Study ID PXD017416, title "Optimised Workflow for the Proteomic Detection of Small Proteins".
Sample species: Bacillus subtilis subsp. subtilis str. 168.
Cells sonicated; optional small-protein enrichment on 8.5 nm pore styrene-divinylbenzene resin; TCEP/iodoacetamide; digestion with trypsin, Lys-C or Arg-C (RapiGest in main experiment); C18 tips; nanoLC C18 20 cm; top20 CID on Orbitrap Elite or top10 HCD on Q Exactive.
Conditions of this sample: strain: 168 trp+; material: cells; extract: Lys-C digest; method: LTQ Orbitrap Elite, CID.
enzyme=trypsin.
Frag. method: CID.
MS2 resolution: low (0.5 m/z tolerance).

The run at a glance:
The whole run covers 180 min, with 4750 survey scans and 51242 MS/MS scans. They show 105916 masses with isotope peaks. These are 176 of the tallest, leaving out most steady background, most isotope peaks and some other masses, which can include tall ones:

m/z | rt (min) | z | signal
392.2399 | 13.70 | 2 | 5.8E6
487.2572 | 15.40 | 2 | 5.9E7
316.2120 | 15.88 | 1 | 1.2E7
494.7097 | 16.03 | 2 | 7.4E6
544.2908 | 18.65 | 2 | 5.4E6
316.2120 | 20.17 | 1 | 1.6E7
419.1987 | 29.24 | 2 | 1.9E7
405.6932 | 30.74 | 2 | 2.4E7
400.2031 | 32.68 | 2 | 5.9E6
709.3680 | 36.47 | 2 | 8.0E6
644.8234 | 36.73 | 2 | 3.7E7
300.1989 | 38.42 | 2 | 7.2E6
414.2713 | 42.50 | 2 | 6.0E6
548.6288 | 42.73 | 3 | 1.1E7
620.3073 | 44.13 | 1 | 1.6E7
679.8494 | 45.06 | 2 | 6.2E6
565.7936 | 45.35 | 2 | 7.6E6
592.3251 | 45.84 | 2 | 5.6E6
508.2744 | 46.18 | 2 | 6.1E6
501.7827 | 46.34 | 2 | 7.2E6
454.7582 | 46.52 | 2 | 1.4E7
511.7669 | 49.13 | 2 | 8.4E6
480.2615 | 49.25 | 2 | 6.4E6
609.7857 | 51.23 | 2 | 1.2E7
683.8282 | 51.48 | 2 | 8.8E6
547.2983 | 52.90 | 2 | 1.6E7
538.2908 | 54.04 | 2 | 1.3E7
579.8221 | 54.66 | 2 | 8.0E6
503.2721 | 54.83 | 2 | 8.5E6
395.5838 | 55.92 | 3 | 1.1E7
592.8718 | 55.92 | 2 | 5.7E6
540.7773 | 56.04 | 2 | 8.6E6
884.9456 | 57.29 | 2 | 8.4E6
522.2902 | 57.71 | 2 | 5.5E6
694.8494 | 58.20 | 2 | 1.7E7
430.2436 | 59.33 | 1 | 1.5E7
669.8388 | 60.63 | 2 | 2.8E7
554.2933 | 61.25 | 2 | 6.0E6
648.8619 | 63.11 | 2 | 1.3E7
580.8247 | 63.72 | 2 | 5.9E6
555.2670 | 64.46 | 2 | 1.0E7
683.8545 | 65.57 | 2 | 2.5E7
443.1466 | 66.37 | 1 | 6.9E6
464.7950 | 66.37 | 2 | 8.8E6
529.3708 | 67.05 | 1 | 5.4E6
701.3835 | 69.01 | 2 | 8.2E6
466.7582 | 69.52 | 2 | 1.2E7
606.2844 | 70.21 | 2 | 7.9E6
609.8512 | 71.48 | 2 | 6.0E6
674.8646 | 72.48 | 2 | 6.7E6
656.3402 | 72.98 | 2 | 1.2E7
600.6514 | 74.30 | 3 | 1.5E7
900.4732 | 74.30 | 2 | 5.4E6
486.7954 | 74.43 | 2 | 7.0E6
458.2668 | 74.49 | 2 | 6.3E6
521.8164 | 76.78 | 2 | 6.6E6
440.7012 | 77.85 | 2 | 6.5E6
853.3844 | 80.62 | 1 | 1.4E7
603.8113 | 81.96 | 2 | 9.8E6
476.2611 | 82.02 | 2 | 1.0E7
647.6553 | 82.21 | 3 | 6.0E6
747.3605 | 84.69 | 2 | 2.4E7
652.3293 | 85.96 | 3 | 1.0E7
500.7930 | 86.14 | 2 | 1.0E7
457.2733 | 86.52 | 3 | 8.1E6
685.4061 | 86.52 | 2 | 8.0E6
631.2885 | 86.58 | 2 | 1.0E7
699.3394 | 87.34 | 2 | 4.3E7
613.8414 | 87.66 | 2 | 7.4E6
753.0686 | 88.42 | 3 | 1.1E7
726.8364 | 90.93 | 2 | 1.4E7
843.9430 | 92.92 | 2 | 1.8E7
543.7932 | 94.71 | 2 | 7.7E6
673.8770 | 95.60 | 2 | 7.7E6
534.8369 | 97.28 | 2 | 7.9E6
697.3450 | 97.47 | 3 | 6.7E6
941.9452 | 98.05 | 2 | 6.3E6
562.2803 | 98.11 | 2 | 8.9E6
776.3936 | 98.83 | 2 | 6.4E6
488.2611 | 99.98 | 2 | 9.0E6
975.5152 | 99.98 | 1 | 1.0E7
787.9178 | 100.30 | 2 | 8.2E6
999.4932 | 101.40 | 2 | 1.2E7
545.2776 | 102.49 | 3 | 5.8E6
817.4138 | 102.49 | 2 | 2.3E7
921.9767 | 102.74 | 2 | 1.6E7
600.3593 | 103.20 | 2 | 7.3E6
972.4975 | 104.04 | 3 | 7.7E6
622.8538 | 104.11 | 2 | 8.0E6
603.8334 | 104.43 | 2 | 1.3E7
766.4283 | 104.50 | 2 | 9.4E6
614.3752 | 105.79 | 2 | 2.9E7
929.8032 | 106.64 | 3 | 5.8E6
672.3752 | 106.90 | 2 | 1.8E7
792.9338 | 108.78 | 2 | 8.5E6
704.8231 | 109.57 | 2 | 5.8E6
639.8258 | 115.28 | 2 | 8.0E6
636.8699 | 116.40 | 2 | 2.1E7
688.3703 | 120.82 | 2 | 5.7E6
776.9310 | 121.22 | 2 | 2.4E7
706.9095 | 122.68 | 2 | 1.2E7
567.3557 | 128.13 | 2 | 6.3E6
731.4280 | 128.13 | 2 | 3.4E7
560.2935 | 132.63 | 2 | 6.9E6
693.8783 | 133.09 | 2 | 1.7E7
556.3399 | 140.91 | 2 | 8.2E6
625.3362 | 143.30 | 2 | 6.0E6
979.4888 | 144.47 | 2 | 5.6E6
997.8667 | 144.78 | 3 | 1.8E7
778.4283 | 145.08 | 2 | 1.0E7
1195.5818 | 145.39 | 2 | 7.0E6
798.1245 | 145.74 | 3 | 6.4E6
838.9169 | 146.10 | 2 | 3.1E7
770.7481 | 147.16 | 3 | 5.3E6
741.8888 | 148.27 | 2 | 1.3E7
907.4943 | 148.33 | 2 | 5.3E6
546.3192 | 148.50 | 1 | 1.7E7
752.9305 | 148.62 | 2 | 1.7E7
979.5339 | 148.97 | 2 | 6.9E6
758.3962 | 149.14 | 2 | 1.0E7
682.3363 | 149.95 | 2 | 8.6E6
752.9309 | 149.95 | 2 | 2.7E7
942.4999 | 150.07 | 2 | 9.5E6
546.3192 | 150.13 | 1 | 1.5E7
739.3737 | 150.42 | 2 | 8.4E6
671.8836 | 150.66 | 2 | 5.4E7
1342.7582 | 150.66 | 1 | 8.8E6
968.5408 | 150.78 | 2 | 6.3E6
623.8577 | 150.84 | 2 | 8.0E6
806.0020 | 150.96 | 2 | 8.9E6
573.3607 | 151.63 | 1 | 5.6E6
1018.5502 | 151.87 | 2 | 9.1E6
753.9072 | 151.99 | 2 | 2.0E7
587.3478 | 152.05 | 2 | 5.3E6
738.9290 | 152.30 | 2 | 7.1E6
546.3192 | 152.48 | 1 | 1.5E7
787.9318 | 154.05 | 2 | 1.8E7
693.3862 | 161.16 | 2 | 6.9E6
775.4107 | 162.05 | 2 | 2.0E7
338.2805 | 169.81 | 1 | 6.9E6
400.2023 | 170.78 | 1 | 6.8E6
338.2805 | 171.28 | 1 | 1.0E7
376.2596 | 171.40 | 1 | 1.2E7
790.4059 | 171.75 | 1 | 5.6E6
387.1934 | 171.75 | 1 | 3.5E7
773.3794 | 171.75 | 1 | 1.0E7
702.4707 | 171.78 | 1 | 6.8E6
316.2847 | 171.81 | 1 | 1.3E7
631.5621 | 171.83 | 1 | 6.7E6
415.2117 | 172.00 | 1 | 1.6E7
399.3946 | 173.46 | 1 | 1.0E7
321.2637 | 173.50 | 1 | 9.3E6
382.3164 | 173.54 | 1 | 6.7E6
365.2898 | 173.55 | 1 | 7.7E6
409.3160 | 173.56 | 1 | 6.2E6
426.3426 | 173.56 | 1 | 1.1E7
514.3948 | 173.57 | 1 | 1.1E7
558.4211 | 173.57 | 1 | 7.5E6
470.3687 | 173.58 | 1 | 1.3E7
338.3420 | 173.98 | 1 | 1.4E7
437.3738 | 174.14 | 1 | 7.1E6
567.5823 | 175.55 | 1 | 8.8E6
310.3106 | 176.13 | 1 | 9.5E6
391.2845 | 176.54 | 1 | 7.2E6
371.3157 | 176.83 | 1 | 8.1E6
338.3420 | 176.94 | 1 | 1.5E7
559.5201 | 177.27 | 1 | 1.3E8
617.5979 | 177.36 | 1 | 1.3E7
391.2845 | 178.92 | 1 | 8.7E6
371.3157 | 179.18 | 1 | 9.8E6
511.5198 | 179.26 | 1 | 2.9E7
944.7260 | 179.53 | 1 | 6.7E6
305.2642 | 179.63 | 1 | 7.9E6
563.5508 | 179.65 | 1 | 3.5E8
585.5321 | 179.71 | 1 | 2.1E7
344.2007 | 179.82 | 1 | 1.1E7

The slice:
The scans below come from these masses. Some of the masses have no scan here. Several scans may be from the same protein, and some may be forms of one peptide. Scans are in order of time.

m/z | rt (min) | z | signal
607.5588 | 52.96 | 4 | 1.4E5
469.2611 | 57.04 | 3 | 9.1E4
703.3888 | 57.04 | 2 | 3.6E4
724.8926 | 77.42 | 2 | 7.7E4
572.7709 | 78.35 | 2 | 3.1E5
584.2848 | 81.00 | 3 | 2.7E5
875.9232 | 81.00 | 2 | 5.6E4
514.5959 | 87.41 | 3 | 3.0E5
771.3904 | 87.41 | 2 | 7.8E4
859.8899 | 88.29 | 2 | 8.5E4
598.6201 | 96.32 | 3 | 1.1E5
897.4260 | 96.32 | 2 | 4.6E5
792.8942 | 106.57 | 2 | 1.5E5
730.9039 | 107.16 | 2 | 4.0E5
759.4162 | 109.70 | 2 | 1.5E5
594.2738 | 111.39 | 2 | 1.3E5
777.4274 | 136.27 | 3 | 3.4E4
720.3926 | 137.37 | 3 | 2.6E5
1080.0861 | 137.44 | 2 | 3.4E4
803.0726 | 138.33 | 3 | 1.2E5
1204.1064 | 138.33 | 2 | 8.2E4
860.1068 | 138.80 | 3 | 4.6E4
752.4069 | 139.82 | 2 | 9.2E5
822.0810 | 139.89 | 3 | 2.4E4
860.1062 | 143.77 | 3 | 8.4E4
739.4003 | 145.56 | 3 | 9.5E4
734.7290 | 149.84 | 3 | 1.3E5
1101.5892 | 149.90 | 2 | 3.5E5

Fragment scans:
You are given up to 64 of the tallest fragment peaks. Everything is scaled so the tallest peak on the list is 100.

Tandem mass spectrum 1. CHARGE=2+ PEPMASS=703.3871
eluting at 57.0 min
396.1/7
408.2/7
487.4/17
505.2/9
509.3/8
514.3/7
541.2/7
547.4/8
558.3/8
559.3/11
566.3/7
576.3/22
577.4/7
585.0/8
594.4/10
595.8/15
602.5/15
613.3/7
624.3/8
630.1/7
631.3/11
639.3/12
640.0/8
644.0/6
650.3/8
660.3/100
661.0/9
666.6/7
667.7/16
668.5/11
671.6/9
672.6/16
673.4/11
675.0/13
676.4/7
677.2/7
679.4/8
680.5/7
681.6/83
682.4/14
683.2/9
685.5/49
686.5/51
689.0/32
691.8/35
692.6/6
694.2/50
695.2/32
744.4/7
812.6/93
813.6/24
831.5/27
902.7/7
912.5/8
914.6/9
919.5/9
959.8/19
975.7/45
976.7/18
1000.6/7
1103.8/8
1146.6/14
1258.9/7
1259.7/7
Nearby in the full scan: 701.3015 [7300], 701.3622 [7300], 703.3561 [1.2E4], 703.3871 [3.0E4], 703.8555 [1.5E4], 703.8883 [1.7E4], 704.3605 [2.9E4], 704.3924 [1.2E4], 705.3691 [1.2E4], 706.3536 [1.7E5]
Ranked matches:
* AGSSQYPIDVLKK (confidence 0.99)
Assignments: 487.4 y4 | 566.3 a6 | 576.3 b6-H2O | 594.4 b6 | 602.5 y5 | 694.2 prec-H2O^2 | 812.6 y7 | 813.6 y7 iso1 | 919.5 b9 | 975.7 y8 | 976.7 y8 iso1 | 1000.6 b10-H2O | 1103.8 y9

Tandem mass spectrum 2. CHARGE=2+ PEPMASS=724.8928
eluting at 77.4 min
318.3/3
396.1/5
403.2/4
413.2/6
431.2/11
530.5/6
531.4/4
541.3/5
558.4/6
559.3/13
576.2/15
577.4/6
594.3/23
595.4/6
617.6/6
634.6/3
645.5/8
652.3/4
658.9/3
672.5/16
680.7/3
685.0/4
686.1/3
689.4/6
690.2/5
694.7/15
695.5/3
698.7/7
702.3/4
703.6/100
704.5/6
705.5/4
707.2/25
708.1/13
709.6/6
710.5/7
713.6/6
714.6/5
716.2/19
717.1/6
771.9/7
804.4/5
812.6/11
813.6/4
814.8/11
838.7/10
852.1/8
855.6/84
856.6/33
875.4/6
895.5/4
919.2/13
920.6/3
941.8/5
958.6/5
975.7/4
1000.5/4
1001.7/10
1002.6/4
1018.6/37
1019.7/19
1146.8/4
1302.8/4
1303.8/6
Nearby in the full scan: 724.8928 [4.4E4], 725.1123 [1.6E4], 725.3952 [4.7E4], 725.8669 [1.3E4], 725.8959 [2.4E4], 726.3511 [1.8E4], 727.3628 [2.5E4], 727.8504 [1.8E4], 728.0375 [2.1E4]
Compared with scan 1, this peptide measures about 43.01 Da heavier. Shared peaks include scan 1's b6 and b9. Moved by the same mass: scan 1's y4 to 530.5, y5 to 645.5, y7 to 855.6, y8 to 1018.6, y9 to 1146.8.
Ranked matches:
* AGSSQYPIDVLK(+43.01)K (confidence 0.75)
Assignments: 318.3 y2 | 403.2 a5 | 413.2 b5-H2O | 431.2 b5 or y3 | 530.5 y4 | 576.2 b6-H2O | 594.3 b6 | 595.4 b6 iso1 | 645.5 y5 | 689.4 y12^2 | 716.2 prec-H2O^2 | 804.4 b8 | 838.7 y7-NH3 | 855.6 y7 | 856.6 y7 iso1 | 919.2 b9 | 1001.7 y8-NH3 or b10-NH3 | 1018.6 y8 | 1019.7 y8 iso1 | 1146.8 y9

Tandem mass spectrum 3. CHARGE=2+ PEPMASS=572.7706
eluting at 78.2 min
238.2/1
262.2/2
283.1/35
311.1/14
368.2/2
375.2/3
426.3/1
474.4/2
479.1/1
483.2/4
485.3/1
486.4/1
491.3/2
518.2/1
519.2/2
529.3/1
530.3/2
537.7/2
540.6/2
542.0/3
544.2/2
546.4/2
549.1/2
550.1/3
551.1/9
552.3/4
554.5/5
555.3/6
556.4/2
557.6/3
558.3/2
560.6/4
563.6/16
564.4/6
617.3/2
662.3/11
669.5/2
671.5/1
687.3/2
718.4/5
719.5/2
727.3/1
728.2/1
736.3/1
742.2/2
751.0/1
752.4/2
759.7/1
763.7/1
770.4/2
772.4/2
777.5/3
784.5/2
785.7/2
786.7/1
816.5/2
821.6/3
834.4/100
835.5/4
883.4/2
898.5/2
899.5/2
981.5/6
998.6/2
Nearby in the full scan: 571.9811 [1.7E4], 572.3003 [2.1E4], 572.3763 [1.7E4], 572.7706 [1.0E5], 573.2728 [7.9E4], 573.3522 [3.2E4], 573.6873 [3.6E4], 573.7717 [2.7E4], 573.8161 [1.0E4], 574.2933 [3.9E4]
Ranked matches:
* YFGDGMVIDK (confidence 0.99)
Assignments: 283.1 a2 | 311.1 b2 | 375.2 y3 | 474.4 y4 | 483.2 b4 | 563.6 prec-H2O^2 | 662.3 y6 | 777.5 y7 | 834.4 y8 | 835.5 y8 iso1 | 981.5 y9 | 998.6 b9

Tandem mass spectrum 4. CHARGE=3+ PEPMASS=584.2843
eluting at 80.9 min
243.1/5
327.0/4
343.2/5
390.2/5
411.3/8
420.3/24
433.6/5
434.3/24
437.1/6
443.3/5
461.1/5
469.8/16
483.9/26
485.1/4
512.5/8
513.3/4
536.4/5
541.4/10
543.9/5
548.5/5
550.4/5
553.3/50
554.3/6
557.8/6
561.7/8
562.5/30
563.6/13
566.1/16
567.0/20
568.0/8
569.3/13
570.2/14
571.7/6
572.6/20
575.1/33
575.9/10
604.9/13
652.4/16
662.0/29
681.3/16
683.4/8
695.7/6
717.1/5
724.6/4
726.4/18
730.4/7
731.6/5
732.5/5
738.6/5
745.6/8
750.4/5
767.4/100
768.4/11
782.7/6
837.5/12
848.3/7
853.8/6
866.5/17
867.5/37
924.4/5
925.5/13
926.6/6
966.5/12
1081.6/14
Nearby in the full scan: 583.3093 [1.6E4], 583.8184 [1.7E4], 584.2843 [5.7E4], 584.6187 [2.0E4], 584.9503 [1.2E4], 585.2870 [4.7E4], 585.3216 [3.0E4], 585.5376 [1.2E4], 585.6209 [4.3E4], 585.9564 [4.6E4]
Ranked matches:
* EGLENRWVDVYENK (confidence 0.99)
Assignments: 243.1 y2-H2O | 390.2 y3 | 411.3 b4-H2O | 443.3 b7^2 | 483.9 b8-H2O^2 | 541.4 b9-H2O^2 or y13^3 | 550.4 b9^2 | 553.3 y4 | 554.3 y4 iso1 | 604.9 y9^2 | 652.4 y5 | 662.0 y10^2 | 681.3 b11^2 or b6-H2O | 726.4 y11^2 | 750.4 y6-NH3 | 767.4 y6 | 768.4 y6 iso1 | 866.5 y7 | 867.5 b7-H2O | 966.5 b8-H2O | 1081.6 b9-H2O

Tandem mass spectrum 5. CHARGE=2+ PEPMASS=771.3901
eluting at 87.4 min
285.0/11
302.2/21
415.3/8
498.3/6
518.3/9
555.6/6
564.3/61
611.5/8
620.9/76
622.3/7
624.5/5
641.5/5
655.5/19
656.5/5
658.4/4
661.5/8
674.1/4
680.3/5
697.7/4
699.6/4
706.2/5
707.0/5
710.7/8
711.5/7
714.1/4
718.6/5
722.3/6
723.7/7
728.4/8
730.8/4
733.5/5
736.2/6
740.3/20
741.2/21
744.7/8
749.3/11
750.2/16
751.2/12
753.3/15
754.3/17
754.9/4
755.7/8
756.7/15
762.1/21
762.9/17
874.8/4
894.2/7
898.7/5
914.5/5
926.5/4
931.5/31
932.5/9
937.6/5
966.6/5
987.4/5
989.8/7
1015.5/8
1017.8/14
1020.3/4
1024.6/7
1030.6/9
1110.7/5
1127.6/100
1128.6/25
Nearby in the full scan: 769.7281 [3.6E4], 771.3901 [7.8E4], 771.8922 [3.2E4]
Ranked matches:
* WDIPVYLHQNEK (confidence 0.99)
Assignments: 302.2 b2 | 415.3 b3 | 518.3 y4 | 564.3 y9^2 | 620.9 y10^2 | 655.5 y5 | 656.5 y5 iso1 | 914.5 y7-NH3 | 931.5 y7 | 932.5 y7 iso1 | 1024.6 b8 | 1030.6 y8 | 1127.6 y9 | 1128.6 y9 iso1

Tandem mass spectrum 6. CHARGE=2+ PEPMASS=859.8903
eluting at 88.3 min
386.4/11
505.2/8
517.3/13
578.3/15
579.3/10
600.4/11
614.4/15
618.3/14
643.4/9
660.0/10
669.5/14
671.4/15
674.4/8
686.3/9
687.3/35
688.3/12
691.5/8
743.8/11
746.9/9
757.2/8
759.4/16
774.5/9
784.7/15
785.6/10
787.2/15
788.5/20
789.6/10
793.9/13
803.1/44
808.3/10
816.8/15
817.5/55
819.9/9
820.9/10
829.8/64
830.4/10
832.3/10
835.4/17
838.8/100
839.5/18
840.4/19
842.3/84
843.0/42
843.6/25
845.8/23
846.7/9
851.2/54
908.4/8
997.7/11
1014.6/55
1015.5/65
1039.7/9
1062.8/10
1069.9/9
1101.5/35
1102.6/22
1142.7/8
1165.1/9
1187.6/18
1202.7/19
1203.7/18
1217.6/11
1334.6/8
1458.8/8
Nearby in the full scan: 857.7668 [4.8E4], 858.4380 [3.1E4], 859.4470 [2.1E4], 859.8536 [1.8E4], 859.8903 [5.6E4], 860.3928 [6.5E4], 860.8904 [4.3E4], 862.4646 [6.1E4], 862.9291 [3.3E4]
Ranked matches:
* (+43.01)-AGVDMTSPEPIEAAC(+57.02)K (confidence 0.75)
Assignments: 386.4 b4 | 517.3 b5 | 578.3 y5 | 600.4 b6-H2O | 618.3 b6 | 674.4 y6-NH3 | 687.3 b7-H2O | 688.3 b7-H2O iso1 | 691.5 y6 | 788.5 y7 | 789.6 y7 iso1 | 803.1 y15^2 | 851.2 prec-H2O^2 | 1014.6 y9 | 1101.5 y10 | 1102.6 y10 iso1 | 1202.7 y11 | 1203.7 y11 iso1

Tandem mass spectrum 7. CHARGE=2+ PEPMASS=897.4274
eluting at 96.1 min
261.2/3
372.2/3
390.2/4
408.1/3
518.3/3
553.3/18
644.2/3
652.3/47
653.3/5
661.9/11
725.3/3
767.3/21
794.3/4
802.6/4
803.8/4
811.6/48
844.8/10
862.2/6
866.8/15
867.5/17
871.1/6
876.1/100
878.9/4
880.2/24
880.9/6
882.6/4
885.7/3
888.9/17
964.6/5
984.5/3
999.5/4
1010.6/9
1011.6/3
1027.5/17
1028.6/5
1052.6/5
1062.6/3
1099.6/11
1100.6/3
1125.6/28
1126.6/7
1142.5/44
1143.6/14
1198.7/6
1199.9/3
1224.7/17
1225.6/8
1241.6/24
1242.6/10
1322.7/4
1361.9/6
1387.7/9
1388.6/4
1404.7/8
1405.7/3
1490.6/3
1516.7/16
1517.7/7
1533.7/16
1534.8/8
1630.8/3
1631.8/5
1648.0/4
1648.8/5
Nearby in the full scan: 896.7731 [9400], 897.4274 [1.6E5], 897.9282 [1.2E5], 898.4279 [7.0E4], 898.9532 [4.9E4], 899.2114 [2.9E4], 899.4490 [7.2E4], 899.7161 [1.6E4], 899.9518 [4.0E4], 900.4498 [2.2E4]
Compared with scan 4, this peptide measures about 43.01 Da heavier. Recurring here: that scan's y3, y4, y5, y6 and y10^2.
Ranked matches:
* (+43.01)-EGLENRWVDVYENK (confidence 0.90)
Assignments: 261.2 y2 | 372.2 y3-H2O | 390.2 y3 | 553.3 y4 | 652.3 y5 | 653.3 y5 iso1 | 661.9 y10^2 | 725.3 b6-NH3 | 767.3 y6 | 811.6 y13^2 | 999.5 a8 | 1010.6 b8-NH3 | 1011.6 b8-NH3 iso1 | 1027.5 b8 | 1028.6 b8 iso1 | 1052.6 y8 | 1125.6 b9-NH3 | 1126.6 b9-NH3 iso1 | 1142.5 b9 | 1143.6 b9 iso1 | 1224.7 b10-NH3 | 1225.6 b10-NH3 iso1 | 1241.6 b10 | 1242.6 b10 iso1 | 1322.7 y10 | 1387.7 b11-NH3 | 1388.6 b11-NH3 iso1 | 1404.7 b11 | 1405.7 b11 iso1 | 1516.7 b12-NH3 | 1517.7 b12-NH3 iso1 | 1533.7 b12 | 1534.8 b12 iso1 | 1630.8 b13-NH3

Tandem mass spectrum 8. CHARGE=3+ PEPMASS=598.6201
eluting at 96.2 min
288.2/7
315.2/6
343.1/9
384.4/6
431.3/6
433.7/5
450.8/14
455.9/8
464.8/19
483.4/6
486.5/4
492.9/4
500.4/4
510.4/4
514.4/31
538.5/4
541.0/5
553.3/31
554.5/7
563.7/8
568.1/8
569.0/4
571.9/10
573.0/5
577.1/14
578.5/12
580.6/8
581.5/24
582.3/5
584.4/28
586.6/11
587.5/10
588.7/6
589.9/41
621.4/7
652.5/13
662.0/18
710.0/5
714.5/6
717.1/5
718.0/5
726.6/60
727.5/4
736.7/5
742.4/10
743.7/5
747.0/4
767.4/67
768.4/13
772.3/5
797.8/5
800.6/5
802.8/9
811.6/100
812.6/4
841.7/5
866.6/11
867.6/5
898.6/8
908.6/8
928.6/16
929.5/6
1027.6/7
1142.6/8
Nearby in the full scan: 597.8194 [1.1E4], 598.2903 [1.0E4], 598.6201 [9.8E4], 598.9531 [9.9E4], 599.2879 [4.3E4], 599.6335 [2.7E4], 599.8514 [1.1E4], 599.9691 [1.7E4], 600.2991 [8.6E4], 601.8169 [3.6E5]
The same neutral mass as scan 7, in a different charge state and at about the same time. Shared peaks include that scan's b8, b9, y4, y5, y6, y10^2 and y13^2.
Ranked matches:
* (+43.01)-EGLENRWVDVYENK (confidence 0.85)
Assignments: 315.2 a3 | 343.1 b3 | 384.4 y6^2 | 433.7 y7^2 | 455.9 b7-H2O^2 | 464.8 b7^2 | 514.4 b8^2 | 553.3 y4 | 554.5 y4 iso1 | 571.9 b9^2 | 621.4 b10^2 | 652.5 y5 | 662.0 y10^2 | 726.6 y11^2 | 742.4 b6 | 767.4 y6 | 768.4 y6 iso1 | 811.6 y13^2 | 866.6 y7 | 867.6 y7 iso1 | 928.6 b7 | 929.5 b7 iso1 | 1027.6 b8 | 1142.6 b9

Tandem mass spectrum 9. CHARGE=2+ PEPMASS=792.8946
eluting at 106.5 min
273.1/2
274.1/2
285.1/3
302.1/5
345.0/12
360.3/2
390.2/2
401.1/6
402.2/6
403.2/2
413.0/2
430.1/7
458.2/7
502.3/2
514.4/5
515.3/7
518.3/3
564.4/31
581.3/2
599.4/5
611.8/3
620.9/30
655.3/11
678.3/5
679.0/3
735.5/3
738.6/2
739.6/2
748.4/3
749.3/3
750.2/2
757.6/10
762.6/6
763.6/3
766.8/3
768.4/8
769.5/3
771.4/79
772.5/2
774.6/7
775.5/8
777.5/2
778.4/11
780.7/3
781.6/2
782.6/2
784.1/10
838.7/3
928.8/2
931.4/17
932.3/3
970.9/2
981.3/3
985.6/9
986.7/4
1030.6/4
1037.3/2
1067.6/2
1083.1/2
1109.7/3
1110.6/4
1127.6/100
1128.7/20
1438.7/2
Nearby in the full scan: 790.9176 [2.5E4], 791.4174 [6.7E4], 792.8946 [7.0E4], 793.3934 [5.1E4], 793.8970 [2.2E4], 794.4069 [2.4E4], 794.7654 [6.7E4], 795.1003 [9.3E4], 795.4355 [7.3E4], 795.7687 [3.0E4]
Compared with scan 5, this peptide measures about 43.01 Da heavier. Recurring here: that scan's y4, y5, y7, y8, y9, y9^2 and y10^2. Moved by the same mass: that scan's b2 to 345.0, b3 to 458.2, b8 to 1067.6.
Ranked matches:
* (+43.01)-WDIPVYLHQNEK (confidence 0.90)
Assignments: 345.0 b2 | 390.2 y3 | 430.1 a3 | 458.2 b3 | 518.3 y4 | 564.4 y9^2 | 620.9 y10^2 | 655.3 y5 | 768.4 y6 | 769.5 y6 iso1 | 784.1 prec-H2O^2 | 931.4 y7 | 932.3 y7 iso1 | 1030.6 y8 | 1067.6 b8 | 1110.6 y9-NH3 | 1127.6 y9 | 1128.7 y9 iso1 | 1438.7 b11

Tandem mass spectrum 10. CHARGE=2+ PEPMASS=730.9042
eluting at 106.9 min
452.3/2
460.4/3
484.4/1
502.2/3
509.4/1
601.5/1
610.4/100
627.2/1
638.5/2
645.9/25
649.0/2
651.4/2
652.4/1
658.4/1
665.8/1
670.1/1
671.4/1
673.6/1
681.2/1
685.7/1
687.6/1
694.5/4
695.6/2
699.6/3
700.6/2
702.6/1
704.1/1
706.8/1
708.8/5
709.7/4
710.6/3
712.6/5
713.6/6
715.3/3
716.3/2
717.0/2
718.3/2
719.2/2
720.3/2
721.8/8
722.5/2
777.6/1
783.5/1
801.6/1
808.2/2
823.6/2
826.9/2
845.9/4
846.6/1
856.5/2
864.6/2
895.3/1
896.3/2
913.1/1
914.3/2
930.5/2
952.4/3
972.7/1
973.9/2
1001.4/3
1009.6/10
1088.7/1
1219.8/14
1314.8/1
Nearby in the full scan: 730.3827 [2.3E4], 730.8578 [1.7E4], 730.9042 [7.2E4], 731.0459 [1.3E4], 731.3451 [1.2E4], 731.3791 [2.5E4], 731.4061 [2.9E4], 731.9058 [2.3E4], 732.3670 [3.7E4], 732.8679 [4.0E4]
Ranked matches:
* GLAPLGEEYASILK (confidence 0.99)
Assignments: 460.4 y4 | 610.4 y11^2 | 638.5 b7 | 645.9 y12^2 | 694.5 y6 | 695.6 y6 iso1 | 823.6 y7 | 930.5 b9 | 952.4 y8 | 1001.4 b10 | 1009.6 y9 | 1219.8 y11

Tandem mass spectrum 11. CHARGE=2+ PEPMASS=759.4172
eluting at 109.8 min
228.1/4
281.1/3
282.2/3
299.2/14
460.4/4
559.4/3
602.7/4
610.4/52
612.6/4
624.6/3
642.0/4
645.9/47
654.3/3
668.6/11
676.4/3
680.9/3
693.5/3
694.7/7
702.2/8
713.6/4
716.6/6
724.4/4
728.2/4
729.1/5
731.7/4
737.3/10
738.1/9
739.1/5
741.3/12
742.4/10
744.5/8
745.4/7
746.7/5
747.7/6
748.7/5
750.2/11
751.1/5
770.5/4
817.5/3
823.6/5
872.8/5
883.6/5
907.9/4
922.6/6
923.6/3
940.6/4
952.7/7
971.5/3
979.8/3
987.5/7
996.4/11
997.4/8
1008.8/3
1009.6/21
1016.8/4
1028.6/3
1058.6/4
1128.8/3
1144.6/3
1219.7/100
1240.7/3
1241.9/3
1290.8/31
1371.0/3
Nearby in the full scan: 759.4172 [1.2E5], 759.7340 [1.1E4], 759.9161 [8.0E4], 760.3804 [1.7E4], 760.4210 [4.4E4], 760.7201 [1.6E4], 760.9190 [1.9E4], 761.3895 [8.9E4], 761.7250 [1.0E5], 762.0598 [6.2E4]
Relative to scan 10, the neutral mass is about 57.03 Da heavier. The peaks in common include that scan's y4, y7, y8, y9, y11, y11^2 and y12^2. Moved by the same mass: that scan's b9 to 987.5, b10 to 1058.6.
Ranked matches:
* (+57.02)-GLAPLGEEYASILK (confidence 0.85)
Assignments: 228.1 b2 | 299.2 b3 | 460.4 y4 | 610.4 y11^2 | 645.9 y12^2 | 676.4 y6-H2O | 750.2 prec-H2O^2 | 823.6 y7 | 952.7 y8 | 987.5 b9 | 1009.6 y9 | 1058.6 b10 | 1219.7 y11 | 1240.7 b12-H2O | 1241.9 b12-H2O iso1 | 1290.8 y12

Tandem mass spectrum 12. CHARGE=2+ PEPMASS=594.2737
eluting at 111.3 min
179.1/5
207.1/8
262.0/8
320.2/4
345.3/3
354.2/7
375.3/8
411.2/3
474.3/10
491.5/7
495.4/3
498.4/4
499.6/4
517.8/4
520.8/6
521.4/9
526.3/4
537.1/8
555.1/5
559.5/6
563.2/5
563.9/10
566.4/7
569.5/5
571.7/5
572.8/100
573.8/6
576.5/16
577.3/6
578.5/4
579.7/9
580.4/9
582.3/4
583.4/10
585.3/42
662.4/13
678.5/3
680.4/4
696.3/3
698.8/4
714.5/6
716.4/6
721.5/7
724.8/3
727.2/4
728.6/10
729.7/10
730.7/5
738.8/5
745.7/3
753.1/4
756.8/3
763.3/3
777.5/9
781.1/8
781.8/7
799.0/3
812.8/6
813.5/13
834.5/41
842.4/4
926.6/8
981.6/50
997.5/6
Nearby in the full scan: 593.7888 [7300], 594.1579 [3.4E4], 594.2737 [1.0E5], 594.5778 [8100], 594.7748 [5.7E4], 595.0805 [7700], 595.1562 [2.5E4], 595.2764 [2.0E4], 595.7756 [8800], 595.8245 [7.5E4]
Relative to scan 3, this peptide measures about 43.01 Da heavier. Shared peaks include scan 3's y3, y4, y6, y7, y8 and y9. Moved by the same mass: that scan's b2 to 354.2, b4 to 526.3.
Ranked matches:
* (+43.01)-YFGDGMVIDK (confidence 0.90)
Assignments: 179.1 a1 | 207.1 b1 | 354.2 b2 | 375.3 y3 | 411.2 b3 | 474.3 y4 | 498.4 a4 | 526.3 b4 | 583.4 b5 | 585.3 prec-H2O^2 | 662.4 y6 | 696.3 b6-H2O | 714.5 b6 | 777.5 y7 | 813.5 b7 | 834.5 y8 | 926.6 b8 | 981.6 y9

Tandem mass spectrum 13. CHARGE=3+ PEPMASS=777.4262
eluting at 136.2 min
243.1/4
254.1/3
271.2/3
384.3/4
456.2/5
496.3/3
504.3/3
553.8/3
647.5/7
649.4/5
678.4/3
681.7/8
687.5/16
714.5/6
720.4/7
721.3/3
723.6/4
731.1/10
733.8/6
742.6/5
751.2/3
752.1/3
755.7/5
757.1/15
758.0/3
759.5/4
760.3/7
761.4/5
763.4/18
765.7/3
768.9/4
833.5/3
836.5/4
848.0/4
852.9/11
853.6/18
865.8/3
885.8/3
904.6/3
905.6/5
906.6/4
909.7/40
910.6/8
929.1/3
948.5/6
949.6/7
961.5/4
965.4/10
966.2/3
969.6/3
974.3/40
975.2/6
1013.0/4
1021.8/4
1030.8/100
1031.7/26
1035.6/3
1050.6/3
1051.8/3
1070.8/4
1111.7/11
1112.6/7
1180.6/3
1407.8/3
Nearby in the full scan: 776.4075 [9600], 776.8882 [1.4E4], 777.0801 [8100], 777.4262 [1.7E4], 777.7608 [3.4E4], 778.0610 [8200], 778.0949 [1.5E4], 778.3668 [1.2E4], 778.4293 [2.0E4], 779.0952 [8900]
Ranked matches:
* (+43.01)-KVLELDEVHIYDLYTPLVK (confidence 0.45)
* K(+43.01)VLELDEVHIYDLYTPLVK (confidence 0.40)
Assignments under the best match: 243.1 a2 | 254.1 b2-NH3 | 271.2 b2 | 384.3 b3 | 456.2 y4 | 496.3 b4-NH3 | 553.8 b9^2 | 681.7 y11^2 or y17-H2O^3 | 687.5 y17^3 | 720.4 y6 | 721.3 y6 iso1 | 731.1 y12^2 | 833.5 y7 | 852.9 y14^2 | 909.7 y15^2 | 948.5 y8 | 965.4 y16-H2O^2 or y16-NH3^2 | 969.6 b8 | 974.3 y16^2 | 1030.8 y17^2 | 1111.7 y9 | 1112.6 y9 iso1

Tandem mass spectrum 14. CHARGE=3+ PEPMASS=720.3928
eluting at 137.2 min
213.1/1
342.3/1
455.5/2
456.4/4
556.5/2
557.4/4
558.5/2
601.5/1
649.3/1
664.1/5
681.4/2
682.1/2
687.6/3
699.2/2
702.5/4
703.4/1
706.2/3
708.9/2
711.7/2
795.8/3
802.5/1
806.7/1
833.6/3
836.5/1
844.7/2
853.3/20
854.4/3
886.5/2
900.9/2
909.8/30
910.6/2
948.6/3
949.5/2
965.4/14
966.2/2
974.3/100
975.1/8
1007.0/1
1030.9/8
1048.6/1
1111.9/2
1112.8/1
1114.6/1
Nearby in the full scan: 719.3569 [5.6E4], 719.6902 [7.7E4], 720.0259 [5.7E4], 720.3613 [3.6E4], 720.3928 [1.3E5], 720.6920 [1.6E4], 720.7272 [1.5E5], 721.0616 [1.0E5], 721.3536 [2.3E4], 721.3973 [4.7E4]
Ranked matches:
* VLELDEVHIYDLYTPLVK (confidence 0.99)
Assignments: 456.4 y4 | 557.4 y5 | 558.5 y5 iso1 | 664.1 b11^2 | 687.6 y17^3 | 702.5 y6-H2O | 703.4 y6-H2O iso1 | 795.8 y13^2 | 833.6 y7 | 853.3 y14^2 | 909.8 y15^2 | 948.6 y8 | 949.5 y8 iso1 | 965.4 y16-H2O^2 | 974.3 y16^2 | 1030.9 y17^2 | 1048.6 b9 | 1111.9 y9 | 1112.8 y9 iso1

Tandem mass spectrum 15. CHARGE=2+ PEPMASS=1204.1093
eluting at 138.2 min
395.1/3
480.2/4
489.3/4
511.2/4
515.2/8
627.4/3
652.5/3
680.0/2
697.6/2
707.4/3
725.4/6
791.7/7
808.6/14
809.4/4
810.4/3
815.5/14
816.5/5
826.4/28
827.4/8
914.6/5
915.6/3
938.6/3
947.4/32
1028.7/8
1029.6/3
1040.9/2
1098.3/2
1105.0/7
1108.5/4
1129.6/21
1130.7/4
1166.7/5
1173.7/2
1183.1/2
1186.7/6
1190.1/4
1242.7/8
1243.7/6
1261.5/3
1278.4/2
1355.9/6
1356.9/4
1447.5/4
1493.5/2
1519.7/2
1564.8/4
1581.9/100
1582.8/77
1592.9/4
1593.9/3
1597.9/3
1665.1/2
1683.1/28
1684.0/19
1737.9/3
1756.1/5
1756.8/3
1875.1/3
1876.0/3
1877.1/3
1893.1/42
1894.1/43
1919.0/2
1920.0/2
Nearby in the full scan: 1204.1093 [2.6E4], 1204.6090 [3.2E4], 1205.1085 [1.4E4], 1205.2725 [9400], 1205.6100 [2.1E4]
Ranked matches:
* AQEGEPLTPELLTNVYYDLNK (confidence 0.99)
Assignments: 489.3 y4 | 515.2 b5 | 652.5 y5 | 697.6 a7 | 707.4 b7-H2O | 725.4 b7 | 791.7 y13^2 | 808.6 b8-H2O | 815.5 y6 | 816.5 y6 iso1 | 826.4 b8 | 827.4 b8 iso1 | 914.6 y7 | 915.6 y7 iso1 | 947.4 y16^2 | 1028.7 y8 | 1029.6 y8 iso1 | 1129.6 y9 | 1130.7 y9 iso1 | 1242.7 y10 | 1243.7 y10 iso1 | 1355.9 y11 | 1356.9 y11 iso1 | 1581.9 y13 | 1582.8 y13 iso1 | 1592.9 b15 | 1593.9 b15 iso1 | 1665.1 y14-H2O | 1683.1 y14 | 1684.0 y14 iso1 | 1737.9 b16-H2O | 1756.1 b16 | 1875.1 y16-H2O | 1876.0 y16-NH3 | 1877.1 y16-NH3 iso1 | 1893.1 y16 | 1894.1 y16 iso1 | 1919.0 b17 | 1920.0 b17 iso1

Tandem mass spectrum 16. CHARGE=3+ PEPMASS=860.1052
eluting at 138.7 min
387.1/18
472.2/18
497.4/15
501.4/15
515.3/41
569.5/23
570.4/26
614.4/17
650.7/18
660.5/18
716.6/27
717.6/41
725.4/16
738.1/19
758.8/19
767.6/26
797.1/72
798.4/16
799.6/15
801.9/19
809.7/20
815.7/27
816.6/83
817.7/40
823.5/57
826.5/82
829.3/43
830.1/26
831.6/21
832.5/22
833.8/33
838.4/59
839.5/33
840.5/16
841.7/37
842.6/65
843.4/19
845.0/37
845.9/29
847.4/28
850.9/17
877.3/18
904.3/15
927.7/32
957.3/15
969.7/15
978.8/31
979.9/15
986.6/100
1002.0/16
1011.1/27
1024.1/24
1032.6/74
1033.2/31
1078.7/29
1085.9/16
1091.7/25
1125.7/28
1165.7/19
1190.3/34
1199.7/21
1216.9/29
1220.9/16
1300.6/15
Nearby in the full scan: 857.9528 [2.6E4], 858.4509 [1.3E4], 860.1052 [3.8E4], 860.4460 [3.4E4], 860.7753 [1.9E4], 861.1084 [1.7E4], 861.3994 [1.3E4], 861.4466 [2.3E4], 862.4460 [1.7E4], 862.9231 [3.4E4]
Against scan 15, the neutral mass is about 171.09 Da heavier. The peaks in common include that scan's b5, b7 and b8. Shifted by that mass: scan 15's y4 to 660.5 (y5 here), y5 to 823.5 (y6 here), y6 to 986.6 (y7 here), y7 to 1085.9 (y8 here), y8 to 1199.7 (y9 here).
Ranked matches:
* AQEGEPLTPELLTNVYYDLNK(+43.01)K (confidence 0.85)
Assignments: 472.2 y11^3 | 515.3 b5 | 660.5 y5 | 725.4 b7 | 797.1 b15^2 | 823.5 y6 | 826.5 b8 | 877.3 y14^2 | 927.7 y15^2 | 986.6 y7 | 1032.6 y17^2 | 1085.9 y8 | 1125.7 y19^2 | 1165.7 b11 | 1190.3 y20^2 | 1199.7 y9 | 1216.9 b21^2 | 1300.6 y10

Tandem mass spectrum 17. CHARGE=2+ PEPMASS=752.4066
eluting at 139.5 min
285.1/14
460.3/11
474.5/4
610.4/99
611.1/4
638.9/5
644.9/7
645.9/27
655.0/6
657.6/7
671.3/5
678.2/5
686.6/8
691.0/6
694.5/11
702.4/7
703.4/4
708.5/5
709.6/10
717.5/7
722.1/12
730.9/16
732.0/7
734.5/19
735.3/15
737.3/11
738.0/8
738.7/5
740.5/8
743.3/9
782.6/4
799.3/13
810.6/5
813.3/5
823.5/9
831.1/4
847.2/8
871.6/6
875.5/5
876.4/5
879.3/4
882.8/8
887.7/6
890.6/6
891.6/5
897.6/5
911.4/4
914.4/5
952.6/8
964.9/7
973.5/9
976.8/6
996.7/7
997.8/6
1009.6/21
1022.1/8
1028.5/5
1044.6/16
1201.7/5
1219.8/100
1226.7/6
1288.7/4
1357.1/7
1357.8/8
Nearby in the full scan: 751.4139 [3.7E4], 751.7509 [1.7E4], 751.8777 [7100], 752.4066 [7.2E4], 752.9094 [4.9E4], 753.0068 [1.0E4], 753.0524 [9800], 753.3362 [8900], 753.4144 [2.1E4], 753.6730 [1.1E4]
Relative to scan 11, the neutral mass is about 14.02 Da lighter. The peaks in common include that scan's y4, y7, y8, y9, y11, y11^2 and y12^2. Shifted by that mass: that scan's b3 to 285.1, b9 to 973.5, b10 to 1044.6.
Ranked matches:
* (+43.01)-GLAPLGEEYASILK (confidence 0.85)
Assignments: 285.1 b3 | 460.3 y4 | 610.4 y11^2 | 645.9 y12^2 | 694.5 y6 | 743.3 prec-H2O^2 | 782.6 a8 | 810.6 b8 | 823.5 y7 | 952.6 y8 | 973.5 b9 | 1009.6 y9 | 1044.6 b10 | 1201.7 y11-H2O | 1219.8 y11 | 1226.7 b12-H2O | 1357.8 b13

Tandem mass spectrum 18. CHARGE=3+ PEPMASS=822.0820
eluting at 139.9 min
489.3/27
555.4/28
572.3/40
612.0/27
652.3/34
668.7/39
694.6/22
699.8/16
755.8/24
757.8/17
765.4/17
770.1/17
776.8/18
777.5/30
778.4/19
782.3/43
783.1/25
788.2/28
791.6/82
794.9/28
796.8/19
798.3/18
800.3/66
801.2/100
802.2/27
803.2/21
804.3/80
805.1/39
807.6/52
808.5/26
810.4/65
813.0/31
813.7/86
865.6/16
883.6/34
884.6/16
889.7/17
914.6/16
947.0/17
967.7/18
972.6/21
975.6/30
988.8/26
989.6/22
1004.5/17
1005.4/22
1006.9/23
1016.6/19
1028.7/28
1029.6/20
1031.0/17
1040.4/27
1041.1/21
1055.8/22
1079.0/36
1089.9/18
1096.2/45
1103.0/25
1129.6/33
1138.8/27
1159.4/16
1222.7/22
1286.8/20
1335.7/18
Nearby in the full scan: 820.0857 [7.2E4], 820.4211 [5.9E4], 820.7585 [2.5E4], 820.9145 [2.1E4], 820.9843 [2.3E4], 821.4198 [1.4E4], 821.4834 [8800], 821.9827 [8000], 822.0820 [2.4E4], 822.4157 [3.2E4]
Relative to scan 15, the neutral mass is about 57.02 Da heavier. Recurring here: scan 15's y4, y5, y7, y8, y9, y13^2 and y16^2. Moved by the same mass: that scan's b5 to 572.3, b7 to 782.3, b8 to 883.6.
Ranked matches:
* (+57.02)-AQEGEPLTPELLTNVYYDLNK (confidence 0.70)
Assignments: 489.3 y4 | 555.4 b10^2 | 572.3 b5 | 612.0 b11^2 | 652.3 y5 | 668.7 b12^2 | 765.4 b7-NH3 | 782.3 b7 | 791.6 y13^2 | 883.6 b8 | 884.6 b8 iso1 | 914.6 y7 | 947.0 y16^2 | 988.8 b17^2 | 1028.7 y8 | 1029.6 y8 iso1 | 1040.4 y18^2 | 1129.6 y9 | 1222.7 b11 | 1335.7 b12

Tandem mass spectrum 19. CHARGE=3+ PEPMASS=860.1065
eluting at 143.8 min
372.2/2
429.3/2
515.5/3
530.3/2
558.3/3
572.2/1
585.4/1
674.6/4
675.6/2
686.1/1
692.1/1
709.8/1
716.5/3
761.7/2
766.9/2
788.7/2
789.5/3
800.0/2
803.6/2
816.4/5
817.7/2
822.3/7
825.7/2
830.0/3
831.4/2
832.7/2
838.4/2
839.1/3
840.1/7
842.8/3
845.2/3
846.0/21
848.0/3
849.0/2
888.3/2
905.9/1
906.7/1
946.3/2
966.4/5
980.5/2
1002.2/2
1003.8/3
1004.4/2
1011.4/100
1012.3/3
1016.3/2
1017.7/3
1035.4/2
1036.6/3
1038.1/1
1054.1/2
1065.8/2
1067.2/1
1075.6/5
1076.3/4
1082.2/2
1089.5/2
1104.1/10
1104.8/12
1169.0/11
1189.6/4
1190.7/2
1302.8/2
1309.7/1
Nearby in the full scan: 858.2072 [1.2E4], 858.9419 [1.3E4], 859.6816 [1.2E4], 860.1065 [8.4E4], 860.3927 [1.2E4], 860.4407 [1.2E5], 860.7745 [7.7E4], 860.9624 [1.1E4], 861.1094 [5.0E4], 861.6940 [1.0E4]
Ranked matches:
* (+43.01)-AQEGEPLTPELLTNVYYDLNKK (confidence 0.35)
Assignments: 429.3 b4 | 558.3 b5 | 674.6 y17^3 | 822.3 y21^3 | 966.4 b9 | 1002.2 y17-H2O^2 | 1011.4 y17^2 | 1075.6 y18^2 | 1104.1 y19^2 | 1169.0 y20^2

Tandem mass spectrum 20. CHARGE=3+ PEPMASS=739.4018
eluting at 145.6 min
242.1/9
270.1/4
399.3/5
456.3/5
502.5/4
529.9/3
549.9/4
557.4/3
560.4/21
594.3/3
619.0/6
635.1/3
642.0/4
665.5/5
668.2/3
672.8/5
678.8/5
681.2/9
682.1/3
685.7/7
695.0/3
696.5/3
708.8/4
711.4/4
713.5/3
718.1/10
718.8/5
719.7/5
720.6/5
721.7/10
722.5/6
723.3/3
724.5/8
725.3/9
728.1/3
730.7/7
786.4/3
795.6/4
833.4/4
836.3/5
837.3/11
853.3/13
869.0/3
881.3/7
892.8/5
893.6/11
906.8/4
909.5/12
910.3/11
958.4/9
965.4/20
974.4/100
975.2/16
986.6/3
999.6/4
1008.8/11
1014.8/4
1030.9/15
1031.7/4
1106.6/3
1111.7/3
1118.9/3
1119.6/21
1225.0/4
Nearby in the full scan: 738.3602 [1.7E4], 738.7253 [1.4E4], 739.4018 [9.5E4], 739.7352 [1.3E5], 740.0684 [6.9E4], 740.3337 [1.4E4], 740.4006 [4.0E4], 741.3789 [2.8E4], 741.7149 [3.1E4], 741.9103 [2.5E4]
Against scan 14, this peptide measures about 57.03 Da heavier. The peaks in common include that scan's y5, y7, y9, y13^2, y14^2, y15^2, y16^2 and y17^2.
Ranked matches:
* (+57.02)-VLELDEVHIYDLYTPLVK (confidence 0.80)
Assignments: 242.1 a2 | 270.1 b2 | 399.3 b3 | 456.3 y4 | 557.4 y5 | 681.2 y11^2 | 720.6 y6 | 795.6 y13^2 | 833.4 y7 | 837.3 b7-H2O | 853.3 y14^2 | 909.5 y15^2 | 965.4 y16-H2O^2 or y16-NH3^2 | 974.4 y16^2 | 1030.9 y17^2 | 1111.7 y9

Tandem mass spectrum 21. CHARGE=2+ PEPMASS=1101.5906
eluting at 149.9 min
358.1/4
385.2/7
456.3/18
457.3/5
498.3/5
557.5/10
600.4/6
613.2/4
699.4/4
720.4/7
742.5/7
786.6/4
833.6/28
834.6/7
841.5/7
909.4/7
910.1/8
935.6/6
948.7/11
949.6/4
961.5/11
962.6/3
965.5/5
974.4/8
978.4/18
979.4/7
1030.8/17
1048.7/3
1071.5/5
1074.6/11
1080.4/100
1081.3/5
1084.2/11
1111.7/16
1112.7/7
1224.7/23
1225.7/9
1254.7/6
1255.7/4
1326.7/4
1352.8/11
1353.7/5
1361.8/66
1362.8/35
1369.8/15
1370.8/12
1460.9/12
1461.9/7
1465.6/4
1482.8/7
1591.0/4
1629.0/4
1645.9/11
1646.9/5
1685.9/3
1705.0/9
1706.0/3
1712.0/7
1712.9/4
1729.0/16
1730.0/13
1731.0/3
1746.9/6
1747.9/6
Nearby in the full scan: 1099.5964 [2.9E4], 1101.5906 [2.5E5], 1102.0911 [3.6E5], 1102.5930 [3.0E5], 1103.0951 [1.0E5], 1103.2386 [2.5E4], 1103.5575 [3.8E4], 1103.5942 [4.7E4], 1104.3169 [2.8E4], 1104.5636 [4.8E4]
Against scan 14, the neutral mass is about 43.01 Da heavier. The peaks in common include that scan's y4, y5, y7, y8, y9, y16^2 and y17^2.
Ranked matches:
* (+43.01)-VLELDEVHIYDLYTPLVK (confidence 0.85)
Assignments: 385.2 b3 | 456.3 y4 | 457.3 y4 iso1 | 498.3 b4 | 557.5 y5 | 720.4 y6 | 742.5 b6 | 833.6 y7 | 834.6 y7 iso1 | 841.5 b7 | 948.7 y8 | 949.6 y8 iso1 | 961.5 b8-NH3 | 962.6 b8-NH3 iso1 | 974.4 y16^2 | 1030.8 y17^2 | 1074.6 b9-NH3 | 1111.7 y9 | 1112.7 y9 iso1 | 1224.7 y10 | 1225.7 y10 iso1 | 1254.7 b10 | 1255.7 b10 iso1 | 1361.8 y11 | 1362.8 y11 iso1 | 1369.8 b11 | 1370.8 b11 iso1 | 1460.9 y12 | 1461.9 y12 iso1 | 1482.8 b12 | 1645.9 b13 | 1646.9 b13 iso1 | 1705.0 y14 | 1706.0 y14 iso1 | 1729.0 b14-H2O | 1730.0 b14-H2O iso1 | 1746.9 b14 | 1747.9 b14 iso1

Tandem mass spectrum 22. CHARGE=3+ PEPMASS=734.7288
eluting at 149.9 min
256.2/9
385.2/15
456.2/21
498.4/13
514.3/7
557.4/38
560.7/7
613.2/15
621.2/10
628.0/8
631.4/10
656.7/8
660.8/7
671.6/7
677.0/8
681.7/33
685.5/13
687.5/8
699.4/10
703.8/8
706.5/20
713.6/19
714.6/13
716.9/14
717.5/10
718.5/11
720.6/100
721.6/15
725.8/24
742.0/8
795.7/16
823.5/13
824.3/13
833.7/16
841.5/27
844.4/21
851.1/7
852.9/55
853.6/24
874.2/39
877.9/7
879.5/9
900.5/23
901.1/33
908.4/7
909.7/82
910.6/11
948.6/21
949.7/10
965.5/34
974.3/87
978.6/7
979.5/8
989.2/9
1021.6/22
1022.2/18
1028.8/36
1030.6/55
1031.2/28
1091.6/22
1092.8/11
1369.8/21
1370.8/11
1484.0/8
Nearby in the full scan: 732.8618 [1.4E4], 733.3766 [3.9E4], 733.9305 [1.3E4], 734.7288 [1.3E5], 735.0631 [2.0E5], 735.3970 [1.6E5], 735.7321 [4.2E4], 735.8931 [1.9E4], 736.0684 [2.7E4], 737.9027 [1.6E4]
The same neutral mass as scan 21, in a different charge state and at about the same time. Recurring here: that scan's b11, y4, y5, y6, y7, y8, y16^2 and y17^2.
Ranked matches:
* (+43.01)-VLELDEVHIYDLYTPLVK (confidence 0.90)
Assignments: 256.2 b2 | 385.2 b3 | 456.2 y4 | 498.4 b4 | 557.4 y5 | 613.2 y10^2 | 628.0 b10^2 | 681.7 y11^2 | 685.5 b11^2 | 687.5 y17^3 | 720.6 y6 | 721.6 y6 iso1 | 742.0 b12^2 | 795.7 y13^2 | 823.5 b13^2 or b7-H2O | 833.7 y7 | 841.5 b7 | 852.9 y14^2 | 874.2 b14^2 | 900.5 y15-H2O^2 | 909.7 y15^2 | 948.6 y8 | 949.7 y8 iso1 | 974.3 y16^2 | 978.6 b8 | 1021.6 y17-H2O^2 | 1028.8 b17^2 | 1030.6 y17^2 | 1091.6 b9 | 1092.8 b9 iso1 | 1369.8 b11 | 1370.8 b11 iso1

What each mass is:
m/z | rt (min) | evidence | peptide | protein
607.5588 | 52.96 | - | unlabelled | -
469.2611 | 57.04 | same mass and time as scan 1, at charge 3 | AGSSQYPIDVLKK | pepF
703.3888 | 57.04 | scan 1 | AGSSQYPIDVLKK | pepF
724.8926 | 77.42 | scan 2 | AGSSQYPIDVLK(+43.01)K (uncertain) | pepF, if the peptide is right
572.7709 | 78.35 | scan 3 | YFGDGMVIDK | pepF
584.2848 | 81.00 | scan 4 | EGLENRWVDVYENK | pepF
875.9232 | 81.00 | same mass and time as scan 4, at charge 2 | EGLENRWVDVYENK | pepF
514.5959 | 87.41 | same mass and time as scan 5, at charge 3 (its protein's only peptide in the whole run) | WDIPVYLHQNEK | yqgX (rests on one peptide)
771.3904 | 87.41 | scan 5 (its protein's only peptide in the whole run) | WDIPVYLHQNEK | yqgX (rests on one peptide)
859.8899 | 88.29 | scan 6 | (+43.01)-AGVDMTSPEPIEAAC(+57.02)K (uncertain) | pepF, if the peptide is right
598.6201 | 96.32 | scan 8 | (+43.01)-EGLENRWVDVYENK | pepF
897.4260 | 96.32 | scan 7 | (+43.01)-EGLENRWVDVYENK | pepF
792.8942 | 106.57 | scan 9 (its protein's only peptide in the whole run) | (+43.01)-WDIPVYLHQNEK | yqgX (rests on one peptide)
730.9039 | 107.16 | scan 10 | GLAPLGEEYASILK | pepF
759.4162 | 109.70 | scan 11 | (+57.02)-GLAPLGEEYASILK | pepF
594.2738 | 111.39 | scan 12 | (+43.01)-YFGDGMVIDK | pepF
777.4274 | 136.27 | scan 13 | (+43.01)-KVLELDEVHIYDLYTPLVK (site uncertain) | pepF
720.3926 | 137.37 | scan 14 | VLELDEVHIYDLYTPLVK | pepF
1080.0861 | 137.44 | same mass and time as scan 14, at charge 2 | VLELDEVHIYDLYTPLVK | pepF
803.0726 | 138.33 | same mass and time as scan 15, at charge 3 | AQEGEPLTPELLTNVYYDLNK | pepF
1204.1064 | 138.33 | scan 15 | AQEGEPLTPELLTNVYYDLNK | pepF
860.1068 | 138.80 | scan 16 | AQEGEPLTPELLTNVYYDLNK(+43.01)K | pepF
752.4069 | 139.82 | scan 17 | (+43.01)-GLAPLGEEYASILK | pepF
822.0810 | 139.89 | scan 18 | (+57.02)-AQEGEPLTPELLTNVYYDLNK (uncertain) | pepF, if the peptide is right
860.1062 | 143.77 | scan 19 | (+43.01)-AQEGEPLTPELLTNVYYDLNKK (only a guess) | pepF, if the peptide is right
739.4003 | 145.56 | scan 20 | (+57.02)-VLELDEVHIYDLYTPLVK (uncertain) | pepF, if the peptide is right
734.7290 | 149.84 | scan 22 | (+43.01)-VLELDEVHIYDLYTPLVK | pepF
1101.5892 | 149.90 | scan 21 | (+43.01)-VLELDEVHIYDLYTPLVK | pepF

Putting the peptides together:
- Scans 1, 3, 4, 7, 8, 10, 11, 12, 13, 14, 15, 16, 17, 21 and 22: 8 peptides of Oligopeptidase PepF (pepF, O31605). These scans cover residues 359-377, 395-422, 540-571 and 623-635 of its 670 residues. Scans 2, 6, 18, 19 and 20 may belong here too.